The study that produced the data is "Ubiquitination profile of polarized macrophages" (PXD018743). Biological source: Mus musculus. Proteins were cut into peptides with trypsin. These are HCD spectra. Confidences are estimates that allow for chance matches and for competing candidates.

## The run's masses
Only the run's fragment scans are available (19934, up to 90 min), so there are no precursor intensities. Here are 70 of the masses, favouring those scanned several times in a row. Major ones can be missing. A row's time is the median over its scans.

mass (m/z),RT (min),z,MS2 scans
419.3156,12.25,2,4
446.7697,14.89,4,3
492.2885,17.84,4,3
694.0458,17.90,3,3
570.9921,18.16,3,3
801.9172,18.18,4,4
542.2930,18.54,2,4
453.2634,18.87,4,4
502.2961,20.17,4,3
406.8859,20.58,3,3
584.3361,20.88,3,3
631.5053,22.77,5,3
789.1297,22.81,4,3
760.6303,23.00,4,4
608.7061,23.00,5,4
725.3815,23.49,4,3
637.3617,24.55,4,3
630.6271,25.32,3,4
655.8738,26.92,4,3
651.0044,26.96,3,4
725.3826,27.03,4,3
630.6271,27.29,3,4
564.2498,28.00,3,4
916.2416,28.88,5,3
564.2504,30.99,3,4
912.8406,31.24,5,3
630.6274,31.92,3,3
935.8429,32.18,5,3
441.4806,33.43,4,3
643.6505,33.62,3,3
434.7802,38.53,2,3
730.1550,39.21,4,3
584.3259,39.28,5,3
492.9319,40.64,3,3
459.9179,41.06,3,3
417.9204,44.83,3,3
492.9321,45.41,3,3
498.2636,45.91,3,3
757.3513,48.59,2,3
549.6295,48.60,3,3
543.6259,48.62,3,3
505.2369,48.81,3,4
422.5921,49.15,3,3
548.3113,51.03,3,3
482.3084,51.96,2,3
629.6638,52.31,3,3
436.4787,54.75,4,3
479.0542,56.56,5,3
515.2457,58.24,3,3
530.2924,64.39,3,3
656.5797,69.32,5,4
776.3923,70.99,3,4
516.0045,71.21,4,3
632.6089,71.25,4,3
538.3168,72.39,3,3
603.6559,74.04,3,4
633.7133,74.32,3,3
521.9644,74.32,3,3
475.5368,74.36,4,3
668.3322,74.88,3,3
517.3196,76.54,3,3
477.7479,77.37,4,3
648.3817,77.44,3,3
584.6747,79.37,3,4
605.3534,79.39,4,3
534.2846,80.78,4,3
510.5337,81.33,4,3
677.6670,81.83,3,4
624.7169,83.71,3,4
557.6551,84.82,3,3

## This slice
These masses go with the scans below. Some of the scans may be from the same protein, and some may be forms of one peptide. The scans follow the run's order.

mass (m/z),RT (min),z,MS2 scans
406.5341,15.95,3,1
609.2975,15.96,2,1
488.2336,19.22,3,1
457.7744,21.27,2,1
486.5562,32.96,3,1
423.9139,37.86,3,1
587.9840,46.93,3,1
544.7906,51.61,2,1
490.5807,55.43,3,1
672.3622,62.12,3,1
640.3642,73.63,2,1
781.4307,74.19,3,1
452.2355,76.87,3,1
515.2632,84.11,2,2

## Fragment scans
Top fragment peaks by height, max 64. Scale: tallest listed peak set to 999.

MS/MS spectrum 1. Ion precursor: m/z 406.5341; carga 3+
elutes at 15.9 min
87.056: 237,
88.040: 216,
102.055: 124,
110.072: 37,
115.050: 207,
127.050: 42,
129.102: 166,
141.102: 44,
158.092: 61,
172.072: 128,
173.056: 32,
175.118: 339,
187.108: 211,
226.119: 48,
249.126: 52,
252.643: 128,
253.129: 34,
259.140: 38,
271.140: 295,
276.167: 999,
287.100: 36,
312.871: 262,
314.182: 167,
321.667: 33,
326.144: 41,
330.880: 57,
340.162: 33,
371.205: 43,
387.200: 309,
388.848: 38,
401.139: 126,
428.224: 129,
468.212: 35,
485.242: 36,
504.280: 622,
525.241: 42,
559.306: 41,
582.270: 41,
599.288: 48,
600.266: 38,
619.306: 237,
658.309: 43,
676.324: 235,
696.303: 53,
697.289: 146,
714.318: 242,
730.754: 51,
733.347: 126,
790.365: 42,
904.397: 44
Assigned peaks:
y1 175.118
y2 276.167
y4 504.280
y4^2 252.643
y5 619.306
y6 676.324
y7 733.347
y8 790.365
y9 904.397
b2 314.182
b3 428.224
b4 485.242
b6 599.288
b7 714.318
y1-NH3 158.092
y2-NH3 259.140
y3-H2O 387.200
y6-H2O 658.309
b4-NH3 468.212
b5-NH3 525.241
b6-NH3 582.270
b7-H2O 696.303
b7-NH3 697.289
GG internal 115.050
NG internal 172.072
GD internal 173.056
GGGD internal 287.100
imm(N) 87.056
imm(D) 88.040
imm(E) 102.055
Proposed peptide: AK(gg)NGGGDVETR
P(correct): 0.99
Not ruled out: n/a
Source protein: Interferon-induced 35 kDa protein homolog (Ifi35, Q9D8C4)

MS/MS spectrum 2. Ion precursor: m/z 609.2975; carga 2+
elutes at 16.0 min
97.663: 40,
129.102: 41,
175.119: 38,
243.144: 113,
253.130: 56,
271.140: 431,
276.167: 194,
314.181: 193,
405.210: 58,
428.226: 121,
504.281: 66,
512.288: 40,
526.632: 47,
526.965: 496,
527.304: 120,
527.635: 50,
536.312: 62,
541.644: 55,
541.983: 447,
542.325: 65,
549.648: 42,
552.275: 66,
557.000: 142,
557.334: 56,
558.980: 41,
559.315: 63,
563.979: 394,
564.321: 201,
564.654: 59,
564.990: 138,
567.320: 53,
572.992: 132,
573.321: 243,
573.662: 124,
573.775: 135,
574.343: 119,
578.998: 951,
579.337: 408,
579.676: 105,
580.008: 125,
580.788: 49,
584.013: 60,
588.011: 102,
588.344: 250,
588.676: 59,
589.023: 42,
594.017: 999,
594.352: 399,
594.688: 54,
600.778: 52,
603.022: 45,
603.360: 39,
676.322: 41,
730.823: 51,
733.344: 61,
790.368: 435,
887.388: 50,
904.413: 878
Same neutral mass as scan 1, in a different charge state and at about the same time. Recurring here: scan 1's b3, y1, y2, y4, y6, y7, y8 and y9.
Assigned peaks:
y1 175.119
y2 276.167
y3 405.210
y4 504.281
y6 676.322
y7 733.344
y8 790.368
y9 904.413
y10^2 573.775
b2 314.181
b3 428.226
y9-NH3 887.388
p-NH3^2 600.778
Proposed peptide: AK(gg)NGGGDVETR
P(correct): 0.99
Not ruled out: n/a
Source protein: Interferon-induced 35 kDa protein homolog (Ifi35, Q9D8C4)

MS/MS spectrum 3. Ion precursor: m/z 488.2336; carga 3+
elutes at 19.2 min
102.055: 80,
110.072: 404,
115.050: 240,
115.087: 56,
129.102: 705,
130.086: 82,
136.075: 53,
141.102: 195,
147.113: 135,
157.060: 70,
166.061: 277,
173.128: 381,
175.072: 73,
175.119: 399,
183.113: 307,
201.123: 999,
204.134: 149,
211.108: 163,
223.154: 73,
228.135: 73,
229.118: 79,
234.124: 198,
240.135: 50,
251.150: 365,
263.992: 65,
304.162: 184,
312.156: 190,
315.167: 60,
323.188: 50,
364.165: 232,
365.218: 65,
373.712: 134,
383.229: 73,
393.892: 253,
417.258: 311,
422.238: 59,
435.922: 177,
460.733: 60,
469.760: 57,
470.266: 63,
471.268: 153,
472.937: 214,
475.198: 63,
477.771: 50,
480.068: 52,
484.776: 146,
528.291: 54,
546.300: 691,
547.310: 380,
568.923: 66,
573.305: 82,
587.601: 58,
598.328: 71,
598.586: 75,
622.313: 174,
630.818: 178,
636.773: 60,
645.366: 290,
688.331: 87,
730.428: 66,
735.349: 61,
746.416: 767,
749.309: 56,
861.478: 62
Assigned peaks:
y1 175.119
y2 417.258
y3 546.300
y5 746.416
y5^2 373.712
y8^2 573.305
y9^2 630.818
y10^2 688.331
y3-H2O 528.291
a2 175.072
imm(E) 102.055
Proposed peptide: SDDNRESLEK(gg)R
P(correct): 0.99
Not ruled out: n/a
Source protein: UMP-CMP kinase (Cmpk1, Q9DBP5)

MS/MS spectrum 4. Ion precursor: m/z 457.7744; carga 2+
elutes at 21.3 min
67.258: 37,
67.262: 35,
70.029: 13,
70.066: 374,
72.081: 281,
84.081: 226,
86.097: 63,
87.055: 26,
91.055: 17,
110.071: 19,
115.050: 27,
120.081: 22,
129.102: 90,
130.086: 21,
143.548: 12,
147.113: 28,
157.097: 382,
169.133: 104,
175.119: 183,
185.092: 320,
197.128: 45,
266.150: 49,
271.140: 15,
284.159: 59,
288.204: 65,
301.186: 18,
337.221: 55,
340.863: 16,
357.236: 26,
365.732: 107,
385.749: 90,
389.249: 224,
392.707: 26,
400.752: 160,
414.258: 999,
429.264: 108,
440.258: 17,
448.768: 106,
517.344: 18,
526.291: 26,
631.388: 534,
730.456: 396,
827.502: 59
Assigned peaks:
y1 175.119
y2 288.204
y3 389.249
y4 631.388
y5 730.456
y5^2 365.732
y6 827.502
y6^2 414.258
b2 185.092
b3 284.159
b4 526.291
b3-H2O 266.150
a2 157.097
p-H2O^2 448.768
PV-CO internal 169.133
PV internal 197.128
imm(P) 70.066
imm(V) 72.081
imm(L/I) 86.097
Proposed peptide: SPVK(gg)TIR
P(correct): 0.99
Not ruled out: n/a
Source protein: Casein kinase II subunit beta (Csnk2b, P67871)

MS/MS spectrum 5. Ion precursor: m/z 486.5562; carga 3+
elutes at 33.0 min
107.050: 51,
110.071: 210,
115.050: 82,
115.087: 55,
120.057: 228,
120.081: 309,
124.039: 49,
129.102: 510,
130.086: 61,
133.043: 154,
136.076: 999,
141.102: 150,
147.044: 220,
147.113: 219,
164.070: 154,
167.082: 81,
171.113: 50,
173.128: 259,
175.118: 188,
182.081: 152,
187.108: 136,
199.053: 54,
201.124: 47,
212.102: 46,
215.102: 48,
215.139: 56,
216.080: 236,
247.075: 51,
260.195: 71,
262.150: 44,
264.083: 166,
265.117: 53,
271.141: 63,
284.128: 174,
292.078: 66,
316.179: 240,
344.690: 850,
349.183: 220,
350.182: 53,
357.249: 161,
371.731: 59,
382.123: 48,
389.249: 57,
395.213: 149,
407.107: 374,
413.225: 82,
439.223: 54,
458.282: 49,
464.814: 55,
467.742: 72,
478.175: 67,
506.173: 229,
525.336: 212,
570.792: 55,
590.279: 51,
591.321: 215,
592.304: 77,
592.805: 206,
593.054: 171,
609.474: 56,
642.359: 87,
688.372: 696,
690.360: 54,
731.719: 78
Assigned peaks:
y1 175.118
y2 262.150
y3 349.183
y4 591.321
y5 688.372
y5^2 344.690
y6^2 395.213
b2 292.078
b3 407.107
b4 506.173
y7-H2O^2 467.742
a1 133.043
a2 264.083
a4 478.175
DV-CO internal 187.108
DV internal 215.102
MD internal 247.075
YT internal 265.117
imm(Y) 136.076
Proposed peptide: C(cam)MDVYTPK(gg)SSR
P(correct): 0.99
Not ruled out: n/a
Source protein: Casein kinase II subunit beta (Csnk2b, P67871)

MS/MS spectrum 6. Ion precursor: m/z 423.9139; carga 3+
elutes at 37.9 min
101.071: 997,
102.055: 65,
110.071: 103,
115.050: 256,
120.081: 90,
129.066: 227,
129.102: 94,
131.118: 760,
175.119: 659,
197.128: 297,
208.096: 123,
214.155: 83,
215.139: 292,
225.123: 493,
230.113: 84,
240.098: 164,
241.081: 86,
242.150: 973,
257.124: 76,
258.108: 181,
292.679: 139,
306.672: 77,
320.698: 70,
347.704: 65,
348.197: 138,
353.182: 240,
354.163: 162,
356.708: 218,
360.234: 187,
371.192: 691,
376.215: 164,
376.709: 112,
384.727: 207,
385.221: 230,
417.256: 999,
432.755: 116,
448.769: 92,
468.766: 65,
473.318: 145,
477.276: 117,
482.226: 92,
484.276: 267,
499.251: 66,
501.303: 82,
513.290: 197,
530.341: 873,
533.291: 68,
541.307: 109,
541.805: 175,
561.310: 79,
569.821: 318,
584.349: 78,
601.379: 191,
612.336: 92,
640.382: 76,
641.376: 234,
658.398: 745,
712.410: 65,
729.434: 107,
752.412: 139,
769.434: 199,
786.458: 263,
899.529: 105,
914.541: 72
Assigned peaks:
y1 175.119
y2 417.256
y3 530.341
y4 658.398
y5 786.458
b2 242.150
b3 371.192
b4 484.276
b5 612.336
y4-NH3 641.376
y5-NH3 769.434
y5-NH3^2 385.221
y8-H2O^2 569.821
b2-NH3 225.123
b3-H2O 353.182
b3-NH3 354.163
a2 214.155
QE-CO internal 230.113
QE-H2O internal 240.098
QQ internal 257.124
QE internal 258.108
QELQ internal 499.251
imm(Q) 101.071
imm(E) 102.055
Proposed peptide: LQELQQLK(gg)R
P(correct): 0.99
Not ruled out: n/a
Source protein: Interferon-induced 35 kDa protein homolog (Ifi35, Q9D8C4)

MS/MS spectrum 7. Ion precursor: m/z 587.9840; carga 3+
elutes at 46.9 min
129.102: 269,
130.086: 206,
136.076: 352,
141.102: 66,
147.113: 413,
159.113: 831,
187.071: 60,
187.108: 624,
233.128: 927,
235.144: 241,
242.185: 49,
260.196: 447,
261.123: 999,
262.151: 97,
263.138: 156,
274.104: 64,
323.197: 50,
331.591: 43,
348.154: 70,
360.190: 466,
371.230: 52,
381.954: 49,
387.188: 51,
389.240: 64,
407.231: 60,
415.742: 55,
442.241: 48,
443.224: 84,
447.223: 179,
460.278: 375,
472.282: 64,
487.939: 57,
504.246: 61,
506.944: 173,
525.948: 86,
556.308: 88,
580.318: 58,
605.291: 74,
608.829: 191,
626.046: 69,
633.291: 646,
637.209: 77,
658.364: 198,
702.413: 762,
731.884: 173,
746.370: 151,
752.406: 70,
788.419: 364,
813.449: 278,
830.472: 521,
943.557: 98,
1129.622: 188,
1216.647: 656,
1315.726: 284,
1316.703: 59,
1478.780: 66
Assigned peaks:
y1 147.113
y2 260.196
y3 389.240
y4 460.278
y5 702.413
y6 830.472
y6^2 415.742
y7 943.557
y7^2 472.282
y9 1129.622
y10 1216.647
y10^2 608.829
y11 1315.726
y11^2 658.364
y12 1478.780
y13^2 788.419
y13^3 525.948
b2 187.108
b4 447.223
y1-H2O 129.102
y1-NH3 130.086
y2-H2O 242.185
y3-H2O 371.230
y6-NH3 813.449
y6-NH3^2 407.231
y9-H2O^2 556.308
a2 159.113
GE internal 187.071
PY-CO internal 233.128
YV-CO internal 235.144
PY internal 261.123
YV internal 263.138
SGE internal 274.104
SPY internal 348.154
PYV internal 360.190
SGEI internal 387.188
QK(gg)A internal 442.241
K(gg)AE internal 443.224
PYVSG internal 504.246
PYVSGE internal 633.291
imm(Y) 136.076
Proposed peptide: VSPYVSGEIQK(gg)AEIK
P(correct): 0.99
Not ruled out: n/a
Source protein: Interferon-induced 35 kDa protein homolog (Ifi35, Q9D8C4)

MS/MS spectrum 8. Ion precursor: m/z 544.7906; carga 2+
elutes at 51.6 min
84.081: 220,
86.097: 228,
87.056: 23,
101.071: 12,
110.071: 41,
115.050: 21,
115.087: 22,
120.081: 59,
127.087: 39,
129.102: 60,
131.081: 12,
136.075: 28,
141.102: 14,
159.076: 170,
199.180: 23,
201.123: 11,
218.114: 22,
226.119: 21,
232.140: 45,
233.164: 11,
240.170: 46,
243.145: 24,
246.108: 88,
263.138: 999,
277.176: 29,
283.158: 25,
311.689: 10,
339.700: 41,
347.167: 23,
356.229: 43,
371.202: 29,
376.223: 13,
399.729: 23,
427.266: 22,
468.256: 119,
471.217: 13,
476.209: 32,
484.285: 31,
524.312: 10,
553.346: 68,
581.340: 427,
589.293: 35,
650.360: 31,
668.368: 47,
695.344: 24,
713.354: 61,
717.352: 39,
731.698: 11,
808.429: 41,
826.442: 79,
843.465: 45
Assigned peaks:
y2 263.138
y3 376.223
y7 843.465
b2 159.076
b3 246.108
b6 471.217
b7 713.354
b8 826.442
b7-H2O 695.344
b8-H2O 808.429
a2 131.081
a3 218.114
PGA internal 226.119
K(gg)I internal 356.229
GAK(gg) internal 371.202
AK(gg)I internal 427.266
PGAK(gg) internal 468.256
GAK(gg)I internal 484.285
PGAK(gg)I internal 581.340
imm(L/I) 86.097
imm(F) 120.081
Proposed peptide: TGSPGAK(gg)IPF
P(correct): 0.99
Not ruled out: n/a
Source protein: Interferon-induced 35 kDa protein homolog (Ifi35, Q9D8C4)

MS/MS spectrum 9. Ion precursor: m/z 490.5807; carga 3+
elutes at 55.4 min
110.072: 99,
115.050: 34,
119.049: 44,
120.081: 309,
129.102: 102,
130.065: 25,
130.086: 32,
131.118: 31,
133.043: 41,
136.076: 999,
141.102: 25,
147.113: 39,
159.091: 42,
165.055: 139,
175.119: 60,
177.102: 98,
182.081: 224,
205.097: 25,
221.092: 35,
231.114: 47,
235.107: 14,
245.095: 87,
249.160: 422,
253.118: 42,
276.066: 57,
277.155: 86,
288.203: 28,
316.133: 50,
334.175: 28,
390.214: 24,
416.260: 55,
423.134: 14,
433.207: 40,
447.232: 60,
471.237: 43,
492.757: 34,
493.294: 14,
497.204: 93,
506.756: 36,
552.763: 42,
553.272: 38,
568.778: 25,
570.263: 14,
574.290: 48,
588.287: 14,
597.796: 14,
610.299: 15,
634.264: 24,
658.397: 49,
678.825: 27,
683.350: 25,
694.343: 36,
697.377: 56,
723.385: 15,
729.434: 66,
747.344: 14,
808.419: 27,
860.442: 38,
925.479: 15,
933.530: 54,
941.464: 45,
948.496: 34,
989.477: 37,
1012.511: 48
Assigned peaks:
y1 182.081
y2 253.118
y4 497.204
y5 634.264
y6 747.344
y7 989.477
y8^2 568.778
y10^2 678.825
b2 277.155
b3 334.175
b5 723.385
y2-H2O 235.107
y4-CH4SO 433.207
y5-CH4SO 570.263
y6-CH4SO 683.350
a2 249.160
GF-CO internal 177.102
GF internal 205.097
YG internal 221.092
PM(ox) internal 245.095
PM(ox)A internal 316.133
FK(gg) internal 390.214
GFK(gg) internal 447.232
YGFK(gg) internal 610.299
imm(H) 110.072
imm(F) 120.081
imm(Y) 136.076
Proposed peptide: LYGFK(gg)IHPM(ox)AY
P(correct): 0.95
Not ruled out: n/a
Source protein: Casein kinase II subunit beta (Csnk2b, P67871)

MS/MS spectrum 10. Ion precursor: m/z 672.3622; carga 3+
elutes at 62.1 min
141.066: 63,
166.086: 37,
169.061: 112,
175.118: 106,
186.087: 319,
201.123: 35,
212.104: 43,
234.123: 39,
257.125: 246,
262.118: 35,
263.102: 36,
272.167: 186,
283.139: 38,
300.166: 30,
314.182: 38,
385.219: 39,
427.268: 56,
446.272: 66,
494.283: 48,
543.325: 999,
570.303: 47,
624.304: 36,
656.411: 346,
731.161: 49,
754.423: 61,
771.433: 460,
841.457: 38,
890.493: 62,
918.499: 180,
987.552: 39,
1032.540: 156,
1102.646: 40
Assigned peaks:
y1 175.118
y4 446.272
y5 543.325
y5^2 272.167
y6 656.411
y7 771.433
y8 918.499
y9 1032.540
b2 186.087
b3 257.125
b5 570.303
b7 754.423
b2-NH3 169.061
b6-NH3 624.304
SL internal 201.123
NF-CO internal 234.123
NF internal 262.118
FD internal 263.102
AK(gg) internal 314.182
AAK(gg) internal 385.219
K(gg)AL internal 427.268
Proposed peptide: ANAAK(gg)ALGTANFDLPASLR
P(correct): 0.99
Not ruled out: n/a
Source protein: Arginine/serine-rich protein 1 (Rsrp1, Q3UC65)

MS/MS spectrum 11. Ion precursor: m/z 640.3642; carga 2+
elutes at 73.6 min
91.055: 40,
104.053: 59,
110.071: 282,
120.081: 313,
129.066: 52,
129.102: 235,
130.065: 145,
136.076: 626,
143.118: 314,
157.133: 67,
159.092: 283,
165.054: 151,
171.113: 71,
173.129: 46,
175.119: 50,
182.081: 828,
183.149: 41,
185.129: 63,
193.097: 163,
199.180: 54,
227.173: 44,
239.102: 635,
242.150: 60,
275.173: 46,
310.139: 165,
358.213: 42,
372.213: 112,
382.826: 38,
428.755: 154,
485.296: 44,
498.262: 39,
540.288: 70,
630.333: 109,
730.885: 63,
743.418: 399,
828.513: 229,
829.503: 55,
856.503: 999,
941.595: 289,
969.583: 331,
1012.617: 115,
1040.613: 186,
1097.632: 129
Assigned peaks: -
Proposed peptide: unassigned

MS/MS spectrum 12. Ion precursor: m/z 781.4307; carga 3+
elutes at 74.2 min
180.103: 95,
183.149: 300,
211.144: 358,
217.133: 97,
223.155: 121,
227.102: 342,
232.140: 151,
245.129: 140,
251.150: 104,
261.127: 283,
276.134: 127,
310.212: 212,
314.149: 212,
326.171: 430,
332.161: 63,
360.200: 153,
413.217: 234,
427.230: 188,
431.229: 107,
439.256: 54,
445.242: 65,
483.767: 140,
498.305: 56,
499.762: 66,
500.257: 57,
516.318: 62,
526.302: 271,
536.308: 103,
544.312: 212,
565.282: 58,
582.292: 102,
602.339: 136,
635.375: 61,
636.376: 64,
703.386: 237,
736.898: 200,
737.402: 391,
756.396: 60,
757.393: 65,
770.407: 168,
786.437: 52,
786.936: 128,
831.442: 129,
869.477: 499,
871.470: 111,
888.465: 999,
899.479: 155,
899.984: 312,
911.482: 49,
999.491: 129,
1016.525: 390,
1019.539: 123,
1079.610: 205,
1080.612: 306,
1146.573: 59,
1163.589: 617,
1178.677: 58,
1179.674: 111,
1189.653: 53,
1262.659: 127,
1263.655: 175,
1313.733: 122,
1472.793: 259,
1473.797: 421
Assigned peaks:
y2 232.140
y3 360.200
y4 602.339
y5 703.386
y6 831.442
y7 888.465
y8 1016.525
y9 1163.589
y9^2 582.292
y10 1262.659
y12 1472.793
y12^2 736.898
y13^2 786.437
y15^2 899.479
b2 211.144
b4 445.242
b5 544.312
b7 770.407
b8 869.477
b10 1079.610
b11 1178.677
y8-NH3 999.491
y8-H2O^2 499.762
y8-NH3^2 500.257
y9-NH3 1146.573
b4-H2O 427.230
b5-H2O 526.302
a2 183.149
a5 516.318
PF-CO internal 217.133
PE internal 227.102
PF internal 245.129
FQ internal 276.134
VPL internal 310.212
PFS-H2O internal 314.149
VPE internal 326.171
PFS internal 332.161
PFSV internal 431.229
EVPL internal 439.256
PEVPL internal 536.308
PEVPLV internal 635.375
PEVPLV internal isotope 636.376
y12^2 isotope 737.402
y13^2 isotope 786.936
y15^2 isotope 899.984
b10 isotope 1080.612
b11 isotope 1179.674
y10 isotope 1263.655
y12 isotope 1473.797
Proposed peptide: IPFSVPEVPLVFQGQTK(gg)QGR isolated at M+1
P(correct): 0.99
Not ruled out: n/a
Source protein: Interferon-induced 35 kDa protein homolog (Ifi35, Q9D8C4)

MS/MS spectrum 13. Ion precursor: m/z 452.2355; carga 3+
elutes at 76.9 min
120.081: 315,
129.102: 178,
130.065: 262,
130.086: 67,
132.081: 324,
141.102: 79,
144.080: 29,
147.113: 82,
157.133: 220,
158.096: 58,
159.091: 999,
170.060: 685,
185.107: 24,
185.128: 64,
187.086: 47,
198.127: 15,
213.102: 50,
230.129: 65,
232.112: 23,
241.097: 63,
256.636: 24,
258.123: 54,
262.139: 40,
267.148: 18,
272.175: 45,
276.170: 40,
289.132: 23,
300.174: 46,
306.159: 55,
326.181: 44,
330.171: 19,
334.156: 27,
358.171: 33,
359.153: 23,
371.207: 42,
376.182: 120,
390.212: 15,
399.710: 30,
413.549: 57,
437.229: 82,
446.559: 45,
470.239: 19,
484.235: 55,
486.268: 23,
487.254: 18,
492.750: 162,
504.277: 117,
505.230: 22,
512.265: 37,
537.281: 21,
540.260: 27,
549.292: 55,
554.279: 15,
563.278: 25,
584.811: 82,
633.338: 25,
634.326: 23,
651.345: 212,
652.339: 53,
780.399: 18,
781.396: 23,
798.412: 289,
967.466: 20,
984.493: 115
Assigned peaks:
y1 147.113
y2 262.139
y3 376.182
y4 504.277
y5 651.345
y6 798.412
y6^2 399.710
y7 984.493
y7^2 492.750
y8^2 549.292
y9^2 584.811
y9^3 390.212
b2 258.123
b3 371.207
y1-H2O 129.102
y1-NH3 130.086
y3-H2O 358.171
y3-NH3 359.153
y4-H2O 486.268
y4-NH3 487.254
y5-H2O 633.338
y6-H2O 780.399
y7-NH3 967.466
y7-NH3^2 484.235
a2 230.129
p-NH3^3 446.559
AL-CO internal 157.133
AL internal 185.128
FK internal 276.170
WF-CO internal 306.159
WF internal 334.156
FFKN internal 537.281
imm(F) 120.081
imm(W) 159.091
Proposed peptide: WALWFFKNDK
P(correct): 0.99
Not ruled out: n/a
Source protein: Eukaryotic translation initiation factor 4E (Eif4e, P63073)

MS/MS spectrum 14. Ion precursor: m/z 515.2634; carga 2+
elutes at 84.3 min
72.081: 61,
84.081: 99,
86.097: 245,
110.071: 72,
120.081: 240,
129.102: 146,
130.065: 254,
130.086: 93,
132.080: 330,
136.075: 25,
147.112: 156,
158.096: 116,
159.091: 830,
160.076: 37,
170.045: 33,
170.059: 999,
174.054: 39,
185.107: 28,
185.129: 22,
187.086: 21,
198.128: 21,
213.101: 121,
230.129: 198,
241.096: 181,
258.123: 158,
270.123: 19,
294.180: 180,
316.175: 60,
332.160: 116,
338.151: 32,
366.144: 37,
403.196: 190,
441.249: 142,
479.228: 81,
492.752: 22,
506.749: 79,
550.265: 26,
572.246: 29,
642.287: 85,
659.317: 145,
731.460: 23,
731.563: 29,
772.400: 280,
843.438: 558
Compared with scan 13, the neutral mass is about 325.17 Da lighter. Recurring here: scan 13's b2 and y1. Shifted by that mass: that scan's y7 to 659.317 (y4 here).
Assigned peaks:
y1 147.112
y2 294.180
y3 441.249
y4 659.317
y5 772.400
y6 843.438
b2 258.123
y1-H2O 129.102
y1-NH3 130.086
y4-NH3 642.287
a2 230.129
p-NH3^2 506.749
AL internal 185.129
LW(diox) internal 332.160
W(diox)F-CO internal 338.151
W(diox)F internal 366.144
ALW(diox) internal 403.196
LW(diox)F internal 479.228
ALW(diox)F internal 550.265
imm(K-NH3) 84.081
imm(L/I) 86.097
imm(F) 120.081
imm(W) 159.091
Proposed peptide: WALW(diox)FFK
P(correct): 0.90
Not ruled out: n/a
Source protein: Eukaryotic translation initiation factor 4E (Eif4e, P63073)

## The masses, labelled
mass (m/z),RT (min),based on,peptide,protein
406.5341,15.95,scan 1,AK(gg)NGGGDVETR,Ifi35
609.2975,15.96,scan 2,AK(gg)NGGGDVETR,Ifi35
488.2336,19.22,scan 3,SDDNRESLEK(gg)R,Cmpk1
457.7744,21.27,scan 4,SPVK(gg)TIR,Csnk2b
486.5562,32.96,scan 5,C(cam)MDVYTPK(gg)SSR,Csnk2b
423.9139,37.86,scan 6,LQELQQLK(gg)R,Ifi35
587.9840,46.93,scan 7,VSPYVSGEIQK(gg)AEIK,Ifi35
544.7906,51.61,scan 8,TGSPGAK(gg)IPF,Ifi35
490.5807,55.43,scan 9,LYGFK(gg)IHPM(ox)AY,Csnk2b
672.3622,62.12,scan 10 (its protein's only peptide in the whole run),ANAAK(gg)ALGTANFDLPASLR,Rsrp1 (rests on one peptide)
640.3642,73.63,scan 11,not assigned,-
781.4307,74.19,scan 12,IPFSVPEVPLVFQGQTK(gg)QGR isolated at M+1,Ifi35
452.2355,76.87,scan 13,WALWFFKNDK,Eif4e
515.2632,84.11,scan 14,WALW(diox)FFK,Eif4e

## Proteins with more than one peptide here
- Scans 1, 2, 6, 7, 8 and 12: 5 peptides of Interferon-induced 35 kDa protein homolog (Ifi35, Q9D8C4). These scans cover residues 23-31, 34-60, 162-172 and 211-225 of its 286 residues.
- Scans 4, 5 and 9: 3 peptides of Casein kinase II subunit beta (Csnk2b, P67871). These scans cover residues 140-150, 187-197 and 209-215 of its 215 residues.
- Scans 13 and 14: 2 peptides of Eukaryotic translation initiation factor 4E (Eif4e, P63073). These scans cover residues 43-52 of its 217 residues.